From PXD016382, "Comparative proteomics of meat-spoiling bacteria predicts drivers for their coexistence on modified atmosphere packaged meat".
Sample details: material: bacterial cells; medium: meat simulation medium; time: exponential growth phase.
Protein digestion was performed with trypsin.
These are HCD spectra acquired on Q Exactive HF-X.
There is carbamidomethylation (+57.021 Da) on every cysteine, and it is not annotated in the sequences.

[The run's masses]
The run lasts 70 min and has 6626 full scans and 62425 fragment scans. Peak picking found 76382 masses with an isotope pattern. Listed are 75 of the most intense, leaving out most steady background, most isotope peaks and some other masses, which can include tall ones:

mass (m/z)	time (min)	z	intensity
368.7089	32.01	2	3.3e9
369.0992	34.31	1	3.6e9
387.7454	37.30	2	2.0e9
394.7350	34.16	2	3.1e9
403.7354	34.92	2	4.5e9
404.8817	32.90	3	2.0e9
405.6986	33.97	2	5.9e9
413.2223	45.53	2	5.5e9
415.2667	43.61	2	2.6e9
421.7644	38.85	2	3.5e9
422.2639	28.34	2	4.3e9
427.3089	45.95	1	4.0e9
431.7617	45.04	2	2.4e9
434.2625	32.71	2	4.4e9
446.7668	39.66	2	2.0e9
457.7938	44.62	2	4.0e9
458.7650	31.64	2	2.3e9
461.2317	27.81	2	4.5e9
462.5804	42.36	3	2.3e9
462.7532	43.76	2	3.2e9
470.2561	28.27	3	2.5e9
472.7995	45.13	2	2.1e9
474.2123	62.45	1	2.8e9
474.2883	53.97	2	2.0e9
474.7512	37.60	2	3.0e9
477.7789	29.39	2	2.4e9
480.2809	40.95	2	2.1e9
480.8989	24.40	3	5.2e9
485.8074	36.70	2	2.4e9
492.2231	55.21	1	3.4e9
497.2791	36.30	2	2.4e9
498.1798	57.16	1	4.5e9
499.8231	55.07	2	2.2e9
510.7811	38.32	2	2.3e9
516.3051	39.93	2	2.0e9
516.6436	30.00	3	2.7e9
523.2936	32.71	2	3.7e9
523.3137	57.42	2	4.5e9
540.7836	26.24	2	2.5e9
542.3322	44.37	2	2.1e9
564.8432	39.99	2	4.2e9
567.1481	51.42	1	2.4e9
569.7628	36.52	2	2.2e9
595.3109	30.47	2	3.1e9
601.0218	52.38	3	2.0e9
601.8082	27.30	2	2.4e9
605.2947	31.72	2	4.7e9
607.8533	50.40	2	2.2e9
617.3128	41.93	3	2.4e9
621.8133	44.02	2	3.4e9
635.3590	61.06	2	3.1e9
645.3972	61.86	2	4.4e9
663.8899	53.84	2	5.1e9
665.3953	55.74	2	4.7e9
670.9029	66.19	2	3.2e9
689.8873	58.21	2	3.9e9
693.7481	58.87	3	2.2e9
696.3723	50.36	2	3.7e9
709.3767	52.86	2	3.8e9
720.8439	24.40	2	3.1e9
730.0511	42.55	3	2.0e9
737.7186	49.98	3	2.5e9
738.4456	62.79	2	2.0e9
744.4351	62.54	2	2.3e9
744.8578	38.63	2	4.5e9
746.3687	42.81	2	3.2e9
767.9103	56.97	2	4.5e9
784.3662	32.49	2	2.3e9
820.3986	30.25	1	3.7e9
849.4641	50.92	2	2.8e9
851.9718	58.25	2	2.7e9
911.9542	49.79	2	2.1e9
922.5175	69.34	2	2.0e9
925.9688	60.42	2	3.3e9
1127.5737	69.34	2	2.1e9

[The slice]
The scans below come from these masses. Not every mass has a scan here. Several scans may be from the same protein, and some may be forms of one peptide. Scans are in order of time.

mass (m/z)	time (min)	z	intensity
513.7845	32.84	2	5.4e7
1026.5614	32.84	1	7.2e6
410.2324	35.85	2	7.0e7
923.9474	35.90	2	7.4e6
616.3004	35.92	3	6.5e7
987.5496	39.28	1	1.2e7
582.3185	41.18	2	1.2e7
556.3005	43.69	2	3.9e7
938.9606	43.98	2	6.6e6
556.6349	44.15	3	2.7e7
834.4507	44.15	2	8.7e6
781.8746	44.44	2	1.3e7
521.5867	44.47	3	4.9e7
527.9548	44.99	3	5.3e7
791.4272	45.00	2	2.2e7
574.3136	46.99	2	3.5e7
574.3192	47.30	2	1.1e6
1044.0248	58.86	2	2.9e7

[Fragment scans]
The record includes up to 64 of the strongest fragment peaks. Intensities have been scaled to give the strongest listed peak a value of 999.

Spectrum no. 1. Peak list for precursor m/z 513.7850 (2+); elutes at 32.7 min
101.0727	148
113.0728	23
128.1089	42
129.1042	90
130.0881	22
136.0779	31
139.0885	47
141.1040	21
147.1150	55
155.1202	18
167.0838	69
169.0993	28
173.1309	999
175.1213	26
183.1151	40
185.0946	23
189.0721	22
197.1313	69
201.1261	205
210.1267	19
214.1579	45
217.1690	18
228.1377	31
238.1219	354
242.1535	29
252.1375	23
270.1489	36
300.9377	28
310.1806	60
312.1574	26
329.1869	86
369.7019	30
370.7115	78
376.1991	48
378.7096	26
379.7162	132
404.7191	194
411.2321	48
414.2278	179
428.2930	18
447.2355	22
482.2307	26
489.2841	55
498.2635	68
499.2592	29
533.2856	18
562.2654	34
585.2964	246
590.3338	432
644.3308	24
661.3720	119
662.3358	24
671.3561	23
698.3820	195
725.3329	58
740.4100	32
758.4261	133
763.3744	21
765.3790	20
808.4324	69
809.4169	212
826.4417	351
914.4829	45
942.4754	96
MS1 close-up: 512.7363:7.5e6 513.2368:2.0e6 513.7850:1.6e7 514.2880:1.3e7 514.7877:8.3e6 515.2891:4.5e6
Peak labels:
m/z 147.12: y(1)
m/z 310.18: y(2)
m/z 411.23: y(3)
m/z 498.26: y(4)
m/z 585.30: y(5)
m/z 698.38: y(6)
m/z 826.44: y(7)
m/z 201.13: b(2)
m/z 329.19: b(3)
m/z 129.10: y(1)-H2O
m/z 130.09: y(1)-NH3
m/z 808.43: y(7)-H2O
m/z 809.42: y(7)-NH3
m/z 404.72: y(7)-H2O++
m/z 183.12: b(2)-H2O
m/z 312.16: b(3)-NH3
m/z 173.13: a(2)
m/z 214.16: internal QI-CO
m/z 228.14: internal VQ
m/z 242.15: internal QI
m/z 101.07: immonium Q
m/z 136.08: immonium Y
Assignment: TVQISSTYK
Confidence: 0.99

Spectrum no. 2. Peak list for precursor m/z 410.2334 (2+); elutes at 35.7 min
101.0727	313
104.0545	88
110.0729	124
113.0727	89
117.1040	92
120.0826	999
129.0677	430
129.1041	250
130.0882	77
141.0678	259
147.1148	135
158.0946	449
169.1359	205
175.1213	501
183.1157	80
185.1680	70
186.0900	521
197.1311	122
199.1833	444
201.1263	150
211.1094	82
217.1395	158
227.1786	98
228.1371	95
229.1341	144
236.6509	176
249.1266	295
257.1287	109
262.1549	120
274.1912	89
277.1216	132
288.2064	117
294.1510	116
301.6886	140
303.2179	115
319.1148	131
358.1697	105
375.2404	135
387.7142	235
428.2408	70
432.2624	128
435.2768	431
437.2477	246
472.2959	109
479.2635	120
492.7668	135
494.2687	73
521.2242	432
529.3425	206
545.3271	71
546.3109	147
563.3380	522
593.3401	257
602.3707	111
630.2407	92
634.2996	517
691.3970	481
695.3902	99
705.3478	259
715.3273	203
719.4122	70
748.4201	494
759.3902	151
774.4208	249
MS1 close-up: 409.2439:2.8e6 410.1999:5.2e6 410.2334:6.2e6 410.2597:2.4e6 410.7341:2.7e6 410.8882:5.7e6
Peak labels:
m/z 175.12: y(1)
m/z 288.21: y(2)
m/z 435.28: y(3)
m/z 563.34: y(4)
m/z 691.40: y(6)
m/z 748.42: y(7)
m/z 129.07: b(2)
m/z 186.09: b(3)
m/z 257.13: b(4)
m/z 545.33: y(4)-H2O
m/z 546.31: y(4)-NH3
m/z 101.07: a(2)
m/z 158.09: a(3)
m/z 229.13: a(4)
m/z 120.08: immonium F
Assignment: AGGAQFLR
Confidence: 0.99

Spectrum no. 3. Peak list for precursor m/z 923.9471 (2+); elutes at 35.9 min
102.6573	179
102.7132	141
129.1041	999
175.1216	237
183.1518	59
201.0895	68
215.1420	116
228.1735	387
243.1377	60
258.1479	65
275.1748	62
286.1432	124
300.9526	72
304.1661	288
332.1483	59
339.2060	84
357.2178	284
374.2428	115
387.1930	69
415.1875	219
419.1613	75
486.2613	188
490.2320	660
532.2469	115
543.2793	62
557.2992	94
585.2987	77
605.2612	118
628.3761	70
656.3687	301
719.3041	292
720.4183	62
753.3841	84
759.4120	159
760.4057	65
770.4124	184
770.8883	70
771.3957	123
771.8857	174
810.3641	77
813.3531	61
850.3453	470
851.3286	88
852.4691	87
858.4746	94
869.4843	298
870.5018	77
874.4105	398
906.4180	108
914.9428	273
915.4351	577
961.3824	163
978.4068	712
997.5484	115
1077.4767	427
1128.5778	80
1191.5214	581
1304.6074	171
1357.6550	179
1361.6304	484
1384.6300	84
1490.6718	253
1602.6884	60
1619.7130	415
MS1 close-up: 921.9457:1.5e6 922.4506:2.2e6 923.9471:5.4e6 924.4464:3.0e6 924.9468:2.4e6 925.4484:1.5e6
Peak labels:
m/z 175.12: y(1)
m/z 304.17: y(2)
m/z 490.23: y(4)
m/z 605.26: y(5)
m/z 719.30: y(6)
m/z 850.35: y(7)
m/z 978.41: y(8)
m/z 1077.48: y(9)
m/z 1191.52: y(10)
m/z 1304.61: y(11)
m/z 1361.63: y(12)
m/z 1490.67: y(13)
m/z 1619.71: y(14)
m/z 810.36: y(14)++
m/z 874.41: y(15)++
m/z 228.17: b(2)
m/z 357.22: b(3)
m/z 486.26: b(4)
m/z 543.28: b(5)
m/z 656.37: b(6)
m/z 770.41: b(7)
m/z 869.48: b(8)
m/z 997.55: b(9)
m/z 1128.58: b(10)
m/z 1357.66: b(12)
m/z 961.38: y(8)-NH3
m/z 1602.69: y(14)-NH3
m/z 339.21: b(3)-H2O
m/z 753.38: b(7)-NH3
m/z 628.38: a(6)
m/z 914.94: prec-H2O++
m/z 915.44: prec-NH3++
m/z 258.15: internal KE
m/z 387.19: internal KEE
Assignment: VKEEGLNVQMNDGEER
Confidence: 0.99

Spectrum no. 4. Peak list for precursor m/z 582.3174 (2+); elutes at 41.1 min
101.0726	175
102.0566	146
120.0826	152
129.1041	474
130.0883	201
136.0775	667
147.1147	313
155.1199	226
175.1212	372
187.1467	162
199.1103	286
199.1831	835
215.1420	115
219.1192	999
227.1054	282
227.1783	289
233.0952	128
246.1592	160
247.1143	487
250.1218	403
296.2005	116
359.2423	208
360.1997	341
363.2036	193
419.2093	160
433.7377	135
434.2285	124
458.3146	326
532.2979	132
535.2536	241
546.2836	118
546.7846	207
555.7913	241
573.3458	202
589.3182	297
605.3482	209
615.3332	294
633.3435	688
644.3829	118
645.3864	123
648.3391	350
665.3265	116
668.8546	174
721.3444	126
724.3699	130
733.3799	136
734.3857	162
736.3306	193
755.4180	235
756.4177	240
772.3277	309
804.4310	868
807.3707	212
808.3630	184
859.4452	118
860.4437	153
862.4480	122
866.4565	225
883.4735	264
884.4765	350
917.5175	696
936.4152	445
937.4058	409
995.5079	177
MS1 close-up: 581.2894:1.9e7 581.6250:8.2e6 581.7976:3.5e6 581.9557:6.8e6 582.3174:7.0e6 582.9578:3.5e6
Peak labels:
m/z 175.12: y(1)
m/z 363.20: y(3)
m/z 535.25: y(5)
m/z 648.34: y(6)
m/z 804.43: y(8)
m/z 917.52: y(9)
m/z 247.11: b(2)
m/z 360.20: b(3)
m/z 296.20: b(3)-CH4SO
m/z 219.12: a(2)
Assignment: M(+15.99)VIGVIGDTSR
Confidence: 0.99

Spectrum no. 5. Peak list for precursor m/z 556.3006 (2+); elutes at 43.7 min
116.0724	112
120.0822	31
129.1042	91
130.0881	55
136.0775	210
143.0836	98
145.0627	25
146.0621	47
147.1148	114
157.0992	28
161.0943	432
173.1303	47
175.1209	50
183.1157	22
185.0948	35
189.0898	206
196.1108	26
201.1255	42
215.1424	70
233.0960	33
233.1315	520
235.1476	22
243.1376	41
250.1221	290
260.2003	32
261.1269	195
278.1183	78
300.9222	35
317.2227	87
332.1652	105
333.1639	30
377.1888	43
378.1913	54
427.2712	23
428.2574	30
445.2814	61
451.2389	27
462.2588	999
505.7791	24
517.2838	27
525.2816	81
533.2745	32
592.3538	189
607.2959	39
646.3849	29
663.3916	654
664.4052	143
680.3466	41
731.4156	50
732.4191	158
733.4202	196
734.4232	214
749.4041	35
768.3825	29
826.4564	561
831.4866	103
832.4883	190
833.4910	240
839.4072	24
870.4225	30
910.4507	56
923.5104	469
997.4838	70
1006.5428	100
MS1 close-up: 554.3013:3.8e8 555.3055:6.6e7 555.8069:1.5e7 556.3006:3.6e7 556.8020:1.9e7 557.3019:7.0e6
Peak labels:
m/z 147.11: y(1)
m/z 260.20: y(2)
m/z 317.22: y(3)
m/z 445.28: y(4)
m/z 592.35: y(5)
m/z 663.39: y(6)
m/z 826.46: y(7)
m/z 923.51: y(8)
m/z 462.26: y(8)++
m/z 505.78: y(9)++
m/z 189.09: b(2)
m/z 129.10: y(1)-H2O
m/z 130.09: y(1)-NH3
m/z 427.27: y(4)-H2O
m/z 428.26: y(4)-NH3
m/z 161.09: a(2)
m/z 157.10: internal SP-CO
m/z 185.09: internal SP
m/z 233.13: internal PY-CO
m/z 261.13: internal PY
m/z 332.17: internal PYA
m/z 607.30: internal PYAFQ
m/z 120.08: immonium F
m/z 136.08: immonium Y
Assignment: TSPYAFQGLK
Confidence: 0.99

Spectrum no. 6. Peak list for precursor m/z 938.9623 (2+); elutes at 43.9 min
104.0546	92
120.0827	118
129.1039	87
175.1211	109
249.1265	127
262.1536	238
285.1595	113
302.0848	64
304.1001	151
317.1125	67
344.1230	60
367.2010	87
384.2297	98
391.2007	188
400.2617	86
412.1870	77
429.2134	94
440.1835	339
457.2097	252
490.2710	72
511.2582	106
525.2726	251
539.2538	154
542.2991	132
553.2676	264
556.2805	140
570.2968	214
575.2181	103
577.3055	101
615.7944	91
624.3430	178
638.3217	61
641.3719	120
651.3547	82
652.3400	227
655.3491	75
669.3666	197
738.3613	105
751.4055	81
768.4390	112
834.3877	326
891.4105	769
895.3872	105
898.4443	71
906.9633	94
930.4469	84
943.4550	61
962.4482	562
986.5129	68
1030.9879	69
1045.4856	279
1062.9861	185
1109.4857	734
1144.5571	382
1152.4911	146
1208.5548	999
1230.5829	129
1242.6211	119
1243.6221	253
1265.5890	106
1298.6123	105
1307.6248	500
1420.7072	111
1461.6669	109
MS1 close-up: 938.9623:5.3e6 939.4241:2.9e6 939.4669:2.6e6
Peak labels:
m/z 175.12: y(1)
m/z 262.15: y(2)
m/z 391.20: y(3)
m/z 490.27: y(4)
m/z 577.31: y(5)
m/z 834.39: y(7)
m/z 891.41: y(8)
m/z 962.45: y(9)
m/z 1109.49: y(10)
m/z 1208.55: y(11)
m/z 1307.62: y(12)
m/z 1420.71: y(13)
m/z 457.21: b(5)
m/z 570.30: b(6)
m/z 669.37: b(7)
m/z 768.44: b(8)
m/z 986.51: b(10)
m/z 1045.49: y(10)-CH4SO
m/z 1144.56: y(11)-CH4SO
m/z 1243.62: y(12)-CH4SO
m/z 440.18: b(5)-NH3
m/z 553.27: b(6)-NH3
m/z 651.35: b(7)-H2O
m/z 652.34: b(7)-NH3
m/z 751.41: b(8)-NH3
m/z 898.44: b(9)-NH3
m/z 429.21: a(5)
m/z 542.30: a(6)
m/z 641.37: a(7)
m/z 906.96: prec-CH4SO++
m/z 930.45: prec-NH3++
m/z 285.16: internal GNL
m/z 344.12: internal GDGN
m/z 384.23: internal GNLV
m/z 104.05: immonium M
Assignment: IGDGNLVVM(+15.99)AGPCSVESR
Confidence: 0.99

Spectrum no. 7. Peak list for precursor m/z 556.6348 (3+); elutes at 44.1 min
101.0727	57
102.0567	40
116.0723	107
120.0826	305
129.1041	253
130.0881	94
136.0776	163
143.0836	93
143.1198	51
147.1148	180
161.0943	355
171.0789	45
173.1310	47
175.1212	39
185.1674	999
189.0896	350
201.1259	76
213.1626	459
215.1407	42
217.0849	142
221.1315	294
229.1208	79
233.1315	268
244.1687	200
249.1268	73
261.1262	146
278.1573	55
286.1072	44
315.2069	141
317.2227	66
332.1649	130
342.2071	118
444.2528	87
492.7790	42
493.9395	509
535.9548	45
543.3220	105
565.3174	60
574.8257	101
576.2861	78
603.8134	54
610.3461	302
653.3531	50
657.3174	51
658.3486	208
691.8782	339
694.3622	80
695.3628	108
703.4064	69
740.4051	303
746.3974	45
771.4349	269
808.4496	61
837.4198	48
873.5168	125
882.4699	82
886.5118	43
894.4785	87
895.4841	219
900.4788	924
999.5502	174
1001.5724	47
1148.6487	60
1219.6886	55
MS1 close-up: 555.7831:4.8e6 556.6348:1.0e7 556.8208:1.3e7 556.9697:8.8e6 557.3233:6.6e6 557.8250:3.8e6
Compared with scan 5, this peptide measures about 556.30 Da heavier. The peaks in common include that scan's b(2), y(1) and y(3). Moved by the same mass, divided by the ion's charge: scan 5's y(4) to 1001.57 (y(9) here), y(5) to 1148.65 (y(10) here), y(6) to 1219.69 (y(11) here), y(8)++ to 740.41 (y(13)++ here).
Peak labels:
m/z 147.11: y(1)
m/z 317.22: y(3)
m/z 703.41: y(6)
m/z 873.52: y(8)
m/z 1001.57: y(9)
m/z 1148.65: y(10)
m/z 574.83: y(10)++
m/z 1219.69: y(11)
m/z 610.35: y(11)++
m/z 691.88: y(12)++
m/z 740.41: y(13)++
m/z 493.94: y(13)+++
m/z 189.09: b(2)
m/z 129.10: y(1)-H2O
m/z 130.09: y(1)-NH3
m/z 492.78: y(9)-NH3++
m/z 171.08: b(2)-H2O
m/z 161.09: a(2)
m/z 332.16: internal PYA
m/z 101.07: immonium Q
m/z 102.06: immonium E
m/z 120.08: immonium F
m/z 136.08: immonium Y
Assignment: TSPYAFQGLKEEGLK
Confidence: 0.99
Probably co-isolated: IVEIDVEAPK/2 at m/z 556.82, with b(2) 213.16, y(2) 244.17, y(3) 315.21, b(3) 342.21, y(4) 444.25, y(5) 543.32, y(6) 658.35, y(7) 771.43, y(8) 900.48, y(9) 999.55

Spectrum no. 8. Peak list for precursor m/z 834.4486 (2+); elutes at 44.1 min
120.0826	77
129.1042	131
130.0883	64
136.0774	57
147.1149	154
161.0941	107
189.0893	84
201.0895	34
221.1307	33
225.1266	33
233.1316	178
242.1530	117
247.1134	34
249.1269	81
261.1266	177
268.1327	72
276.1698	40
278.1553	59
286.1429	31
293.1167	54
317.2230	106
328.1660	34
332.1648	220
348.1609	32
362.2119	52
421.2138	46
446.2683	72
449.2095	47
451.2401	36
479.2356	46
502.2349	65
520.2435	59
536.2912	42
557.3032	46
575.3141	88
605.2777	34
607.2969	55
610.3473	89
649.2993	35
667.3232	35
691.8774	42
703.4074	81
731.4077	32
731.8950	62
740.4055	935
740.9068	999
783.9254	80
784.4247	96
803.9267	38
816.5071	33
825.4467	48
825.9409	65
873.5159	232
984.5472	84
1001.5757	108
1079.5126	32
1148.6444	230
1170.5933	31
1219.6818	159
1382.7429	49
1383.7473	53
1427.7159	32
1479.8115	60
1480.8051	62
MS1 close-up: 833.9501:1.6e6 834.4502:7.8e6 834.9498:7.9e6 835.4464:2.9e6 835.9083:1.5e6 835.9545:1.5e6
The same neutral mass as scan 7, at another charge and at about the same time. The peaks in common include that scan's y(6), y(8), y(9), y(10), y(11), y(11)++, y(12)++ and y(13)++.
Peak labels:
m/z 147.11: y(1)
m/z 317.22: y(3)
m/z 446.27: y(4)
m/z 575.31: y(5)
m/z 703.41: y(6)
m/z 873.52: y(8)
m/z 1001.58: y(9)
m/z 1148.64: y(10)
m/z 1219.68: y(11)
m/z 610.35: y(11)++
m/z 1382.74: y(12)
m/z 691.88: y(12)++
m/z 1479.81: y(13)
m/z 740.41: y(13)++
m/z 783.93: y(14)++
m/z 189.09: b(2)
m/z 286.14: b(3)
m/z 449.21: b(4)
m/z 520.24: b(5)
m/z 667.32: b(6)
m/z 129.10: y(1)-H2O
m/z 130.09: y(1)-NH3
m/z 557.30: y(5)-H2O
m/z 984.55: y(9)-NH3
m/z 731.41: y(13)-H2O++
m/z 731.90: y(13)-NH3++
m/z 268.13: b(3)-H2O
m/z 502.23: b(5)-H2O
m/z 649.30: b(6)-H2O
m/z 161.09: a(2)
m/z 421.21: a(4)
m/z 825.45: prec-H2O++
m/z 825.94: prec-NH3++
m/z 233.13: internal PY-CO
m/z 261.13: internal PY
m/z 332.16: internal PYA
m/z 348.16: internal SPY
m/z 479.24: internal PYAF
m/z 607.30: internal PYAFQ
m/z 120.08: immonium F
m/z 136.08: immonium Y
m/z 740.91: y(13)++ 13C
m/z 784.42: y(14)++ 13C
m/z 1383.75: y(12) 13C
m/z 1480.81: y(13) 13C
Assignment: TSPYAFQGLKEEGLK
Confidence: 0.99

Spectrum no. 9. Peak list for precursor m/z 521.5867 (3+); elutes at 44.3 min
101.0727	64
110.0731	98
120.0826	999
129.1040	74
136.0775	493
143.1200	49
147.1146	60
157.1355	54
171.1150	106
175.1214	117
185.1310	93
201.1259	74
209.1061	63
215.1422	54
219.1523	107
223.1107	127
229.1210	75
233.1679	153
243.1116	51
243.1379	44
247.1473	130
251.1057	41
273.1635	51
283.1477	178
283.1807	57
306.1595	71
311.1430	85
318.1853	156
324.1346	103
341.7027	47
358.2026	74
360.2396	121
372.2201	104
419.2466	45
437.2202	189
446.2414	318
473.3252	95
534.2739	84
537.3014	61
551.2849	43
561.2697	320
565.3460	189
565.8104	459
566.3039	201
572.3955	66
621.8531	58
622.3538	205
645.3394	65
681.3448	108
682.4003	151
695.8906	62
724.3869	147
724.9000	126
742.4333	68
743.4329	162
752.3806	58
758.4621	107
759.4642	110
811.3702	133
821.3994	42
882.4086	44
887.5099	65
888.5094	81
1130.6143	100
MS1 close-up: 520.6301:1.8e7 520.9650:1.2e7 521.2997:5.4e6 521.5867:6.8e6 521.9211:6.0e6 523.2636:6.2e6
Peak labels:
m/z 175.12: y(1)
m/z 446.24: y(4)
m/z 561.27: y(5)
m/z 811.37: y(7)
m/z 882.41: y(8)
m/z 209.11: b(2)
m/z 324.13: b(3)
m/z 437.22: b(4)
m/z 534.27: b(5)
m/z 681.34: b(6)
m/z 752.38: b(7)
m/z 821.40: b(8)-H2O
m/z 724.39: a(7)
m/z 110.07: immonium H
m/z 120.08: immonium F
m/z 136.08: immonium Y
Assignment: AHDLPFASYDGVDR
Confidence: 0.99

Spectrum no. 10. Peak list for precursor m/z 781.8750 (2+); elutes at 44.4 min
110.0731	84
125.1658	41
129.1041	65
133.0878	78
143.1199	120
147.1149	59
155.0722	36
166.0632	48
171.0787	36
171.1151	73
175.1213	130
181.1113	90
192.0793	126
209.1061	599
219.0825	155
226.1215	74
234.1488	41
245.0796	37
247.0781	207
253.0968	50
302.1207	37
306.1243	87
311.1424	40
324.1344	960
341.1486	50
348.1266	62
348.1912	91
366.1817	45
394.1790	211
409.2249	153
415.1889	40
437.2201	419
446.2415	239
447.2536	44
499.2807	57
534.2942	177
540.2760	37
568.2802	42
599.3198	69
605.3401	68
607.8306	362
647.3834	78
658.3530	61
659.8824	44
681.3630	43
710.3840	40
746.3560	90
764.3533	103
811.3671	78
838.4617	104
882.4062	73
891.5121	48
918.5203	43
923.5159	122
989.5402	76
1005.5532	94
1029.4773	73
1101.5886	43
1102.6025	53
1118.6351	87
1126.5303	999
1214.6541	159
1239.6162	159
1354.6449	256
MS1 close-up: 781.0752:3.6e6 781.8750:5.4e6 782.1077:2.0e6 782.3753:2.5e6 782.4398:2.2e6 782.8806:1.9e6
Same neutral mass as scan 9, at another charge and at about the same time. Shared peaks include that scan's b(2), b(3), b(4), y(1), y(4), y(7) and y(8).
Peak labels:
m/z 175.12: y(1)
m/z 446.24: y(4)
m/z 811.37: y(7)
m/z 882.41: y(8)
m/z 1029.48: y(9)
m/z 1126.53: y(10)
m/z 1239.62: y(11)
m/z 1354.64: y(12)
m/z 746.36: y(13)++
m/z 209.11: b(2)
m/z 324.13: b(3)
m/z 437.22: b(4)
m/z 306.12: b(3)-H2O
m/z 181.11: a(2)
m/z 409.22: a(4)
m/z 253.10: internal HD
m/z 366.18: internal HDL
m/z 110.07: immonium H
Assignment: AHDLPFASYDGVDR
Confidence: 0.99
Probably co-isolated: DMTPQDNLISVNSK/2 at m/z 781.39, with y(1) 147.11, y(2) 234.15, b(2) 247.08, b(3) 348.13, y(3) 348.19, y(5) 534.29, y(6) 647.38, y(9) 989.54, y(11) 1214.65

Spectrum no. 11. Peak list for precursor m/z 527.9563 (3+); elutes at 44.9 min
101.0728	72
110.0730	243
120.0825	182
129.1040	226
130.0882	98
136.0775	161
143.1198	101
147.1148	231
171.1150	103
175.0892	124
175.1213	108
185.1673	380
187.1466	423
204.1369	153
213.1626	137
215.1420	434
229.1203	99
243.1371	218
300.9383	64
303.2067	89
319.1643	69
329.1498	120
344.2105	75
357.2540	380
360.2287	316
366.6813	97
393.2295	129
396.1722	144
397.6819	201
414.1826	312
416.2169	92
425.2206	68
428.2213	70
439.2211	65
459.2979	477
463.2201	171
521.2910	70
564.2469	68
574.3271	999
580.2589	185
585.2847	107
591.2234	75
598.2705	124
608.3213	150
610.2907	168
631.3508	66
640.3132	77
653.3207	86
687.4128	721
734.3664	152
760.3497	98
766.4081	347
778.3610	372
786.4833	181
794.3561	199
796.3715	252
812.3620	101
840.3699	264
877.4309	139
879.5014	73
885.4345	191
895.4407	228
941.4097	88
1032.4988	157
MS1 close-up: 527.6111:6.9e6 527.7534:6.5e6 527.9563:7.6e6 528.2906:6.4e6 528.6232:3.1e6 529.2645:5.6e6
Peak labels:
m/z 147.11: y(1)
m/z 303.21: y(3)
m/z 360.23: y(4)
m/z 459.30: y(5)
m/z 574.33: y(6)
m/z 687.41: y(7)
m/z 344.21: y(7)++
m/z 786.48: y(8)
m/z 414.18: b(3)
m/z 598.27: b(5)
m/z 796.37: b(7)
m/z 895.44: b(8)
m/z 129.10: y(1)-H2O
m/z 130.09: y(1)-NH3
m/z 396.17: b(3)-H2O
m/z 580.26: b(5)-H2O
m/z 778.36: b(7)-H2O
m/z 877.43: b(8)-H2O
m/z 439.22: b(8)-H2O++
m/z 185.17: internal VI-CO
m/z 213.16: internal VI
m/z 229.12: internal ID
m/z 329.15: internal DVGG
m/z 110.07: immonium H
m/z 120.08: immonium F
Assignment: EFHPSPTVIDVGGVK
Confidence: 0.99
Probably co-isolated: LGIQHFGGYSQFAR/3 at m/z 527.61, with b(2) 171.12, y(1) 175.12, y(3) 393.23, y(4) 521.29, y(5) 608.32, y(8) 885.43, y(9) 1032.50

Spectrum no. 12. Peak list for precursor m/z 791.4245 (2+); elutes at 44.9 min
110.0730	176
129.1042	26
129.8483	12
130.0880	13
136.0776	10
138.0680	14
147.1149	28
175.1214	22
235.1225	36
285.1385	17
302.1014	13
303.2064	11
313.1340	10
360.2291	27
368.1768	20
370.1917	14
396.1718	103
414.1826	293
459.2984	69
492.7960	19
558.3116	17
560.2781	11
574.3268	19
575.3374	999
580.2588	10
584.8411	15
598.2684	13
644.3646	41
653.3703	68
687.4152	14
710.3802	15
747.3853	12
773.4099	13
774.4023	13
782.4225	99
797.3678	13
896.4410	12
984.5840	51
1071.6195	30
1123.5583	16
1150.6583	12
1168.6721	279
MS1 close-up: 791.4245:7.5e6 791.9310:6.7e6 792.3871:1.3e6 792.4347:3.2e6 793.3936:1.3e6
Same neutral mass as scan 11, at another charge and at about the same time. The peaks in common include that scan's b(3), b(5), y(1), y(3), y(4), y(5), y(6) and y(7).
Peak labels:
m/z 147.11: y(1)
m/z 303.21: y(3)
m/z 360.23: y(4)
m/z 459.30: y(5)
m/z 574.33: y(6)
m/z 687.42: y(7)
m/z 984.58: y(10)
m/z 492.80: y(10)++
m/z 1071.62: y(11)
m/z 1168.67: y(12)
m/z 584.84: y(12)++
m/z 653.37: y(13)++
m/z 414.18: b(3)
m/z 598.27: b(5)
m/z 1123.56: b(10)
m/z 129.10: y(1)-H2O
m/z 130.09: y(1)-NH3
m/z 1150.66: y(12)-H2O
m/z 644.36: y(13)-H2O++
m/z 396.17: b(3)-H2O
m/z 580.26: b(5)-H2O
m/z 782.42: prec-H2O++
m/z 235.12: internal HP
m/z 285.14: internal FH
m/z 110.07: immonium H
Assignment: EFHPSPTVIDVGGVK
Confidence: 0.99

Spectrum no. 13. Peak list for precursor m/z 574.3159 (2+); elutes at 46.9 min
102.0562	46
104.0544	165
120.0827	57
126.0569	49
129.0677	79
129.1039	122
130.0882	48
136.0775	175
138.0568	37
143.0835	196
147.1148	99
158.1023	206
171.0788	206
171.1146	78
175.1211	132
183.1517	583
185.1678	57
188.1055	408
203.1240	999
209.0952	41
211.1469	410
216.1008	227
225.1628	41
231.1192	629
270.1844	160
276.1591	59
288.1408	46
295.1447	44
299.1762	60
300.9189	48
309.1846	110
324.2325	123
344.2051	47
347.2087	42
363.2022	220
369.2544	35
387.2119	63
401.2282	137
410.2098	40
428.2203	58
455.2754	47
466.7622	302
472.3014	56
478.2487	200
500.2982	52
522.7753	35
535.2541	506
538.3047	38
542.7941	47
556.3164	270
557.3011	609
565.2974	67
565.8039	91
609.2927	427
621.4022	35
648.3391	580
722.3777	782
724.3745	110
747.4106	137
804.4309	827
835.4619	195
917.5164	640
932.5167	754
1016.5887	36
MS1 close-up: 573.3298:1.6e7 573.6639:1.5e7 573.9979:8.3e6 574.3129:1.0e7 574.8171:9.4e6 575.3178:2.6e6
Compared with scan 4, this peptide measures about 16.00 Da lighter. Recurring here: scan 4's y(1), y(3), y(5), y(6), y(8) and y(9). Shifted by that mass: that scan's b(3) to 344.21.
Peak labels:
m/z 175.12: y(1)
m/z 363.20: y(3)
m/z 535.25: y(5)
m/z 648.34: y(6)
m/z 747.41: y(7)
m/z 804.43: y(8)
m/z 917.52: y(9)
m/z 1016.59: y(10)
m/z 231.12: b(2)
m/z 344.21: b(3)
m/z 401.23: b(4)
m/z 500.30: b(5)
m/z 203.12: a(2)
m/z 472.30: a(5)
m/z 565.80: prec-NH3++
m/z 270.18: internal VIG
m/z 369.25: internal VIGV
m/z 104.05: immonium M
Assignment: MVIGVIGDTSR
Confidence: 0.90

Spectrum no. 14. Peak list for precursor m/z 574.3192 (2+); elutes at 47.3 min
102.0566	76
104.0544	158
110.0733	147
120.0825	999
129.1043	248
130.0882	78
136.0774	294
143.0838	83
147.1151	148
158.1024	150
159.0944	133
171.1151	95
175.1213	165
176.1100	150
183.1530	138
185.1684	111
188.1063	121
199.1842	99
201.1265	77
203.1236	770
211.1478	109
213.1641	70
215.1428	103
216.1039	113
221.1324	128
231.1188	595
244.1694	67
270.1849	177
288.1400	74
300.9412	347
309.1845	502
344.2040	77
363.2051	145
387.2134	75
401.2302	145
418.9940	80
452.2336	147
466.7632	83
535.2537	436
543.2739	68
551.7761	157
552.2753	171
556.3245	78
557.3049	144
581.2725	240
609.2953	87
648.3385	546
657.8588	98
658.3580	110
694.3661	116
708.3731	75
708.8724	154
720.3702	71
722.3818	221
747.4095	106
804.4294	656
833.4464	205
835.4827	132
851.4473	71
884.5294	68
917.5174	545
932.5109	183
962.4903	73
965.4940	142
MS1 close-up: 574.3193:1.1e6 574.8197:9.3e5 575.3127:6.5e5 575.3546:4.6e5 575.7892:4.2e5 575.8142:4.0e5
The same precursor as scan 13 and at about the same time. Recurring here: scan 13's b(4), y(1), y(3), y(5), y(6), y(7), y(8) and y(9).
Peak labels:
m/z 175.12: y(1)
m/z 363.21: y(3)
m/z 535.25: y(5)
m/z 648.34: y(6)
m/z 747.41: y(7)
m/z 804.43: y(8)
m/z 917.52: y(9)
m/z 231.12: b(2)
m/z 344.20: b(3)
m/z 401.23: b(4)
m/z 203.12: a(2)
m/z 270.18: internal VIG
m/z 104.05: immonium M
Assignment: MVIGVIGDTSR
Confidence: 0.99

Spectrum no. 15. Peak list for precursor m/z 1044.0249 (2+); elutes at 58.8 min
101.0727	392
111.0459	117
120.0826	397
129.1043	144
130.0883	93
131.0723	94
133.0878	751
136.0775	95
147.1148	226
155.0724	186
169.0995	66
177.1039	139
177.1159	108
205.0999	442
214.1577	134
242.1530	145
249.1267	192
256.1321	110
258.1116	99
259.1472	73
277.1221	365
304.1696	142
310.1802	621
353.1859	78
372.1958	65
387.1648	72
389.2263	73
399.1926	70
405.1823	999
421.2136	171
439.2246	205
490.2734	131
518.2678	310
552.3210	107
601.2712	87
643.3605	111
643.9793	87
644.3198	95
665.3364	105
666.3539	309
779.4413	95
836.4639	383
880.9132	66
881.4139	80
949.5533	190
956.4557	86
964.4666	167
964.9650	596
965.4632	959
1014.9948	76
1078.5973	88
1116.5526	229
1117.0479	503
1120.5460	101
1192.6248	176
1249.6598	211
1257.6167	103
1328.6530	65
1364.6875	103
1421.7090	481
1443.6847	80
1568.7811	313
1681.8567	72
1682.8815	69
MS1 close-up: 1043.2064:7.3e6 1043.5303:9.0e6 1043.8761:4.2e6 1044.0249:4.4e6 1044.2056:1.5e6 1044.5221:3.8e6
Peak labels: none
Assignment: unidentified

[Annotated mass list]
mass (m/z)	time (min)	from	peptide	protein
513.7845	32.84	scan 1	TVQISSTYK	aroF
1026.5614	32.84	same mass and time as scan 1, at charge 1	TVQISSTYK	aroF
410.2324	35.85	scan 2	AGGAQFLR	aroF
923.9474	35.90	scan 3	VKEEGLNVQMNDGEER	aroF
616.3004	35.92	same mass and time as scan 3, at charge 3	VKEEGLNVQMNDGEER	aroF
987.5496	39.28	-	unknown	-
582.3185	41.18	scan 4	M(+15.99)VIGVIGDTSR	aroF
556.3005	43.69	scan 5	TSPYAFQGLK	aroF
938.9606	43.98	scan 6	IGDGNLVVM(+15.99)AGPCSVESR	aroF
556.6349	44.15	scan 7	TSPYAFQGLKEEGLK	aroF
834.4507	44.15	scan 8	TSPYAFQGLKEEGLK	aroF
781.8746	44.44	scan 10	AHDLPFASYDGVDR	aroF
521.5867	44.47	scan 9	AHDLPFASYDGVDR	aroF
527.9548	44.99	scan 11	EFHPSPTVIDVGGVK	aroF
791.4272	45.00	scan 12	EFHPSPTVIDVGGVK	aroF
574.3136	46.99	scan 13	MVIGVIGDTSR	aroF
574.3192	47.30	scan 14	MVIGVIGDTSR	aroF
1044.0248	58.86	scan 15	unknown	-

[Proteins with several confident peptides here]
- Scans 1, 2, 3, 4, 5, 6, 7, 8, 9, 10, 11, 12, 13 and 14: 9 peptides of 3-deoxy-7-phosphoheptulonate synthase (aroF, A0AAW9JVY2). These scans cover residues 21-70, 75-107, 119-126 and 134-148 of its 336 residues.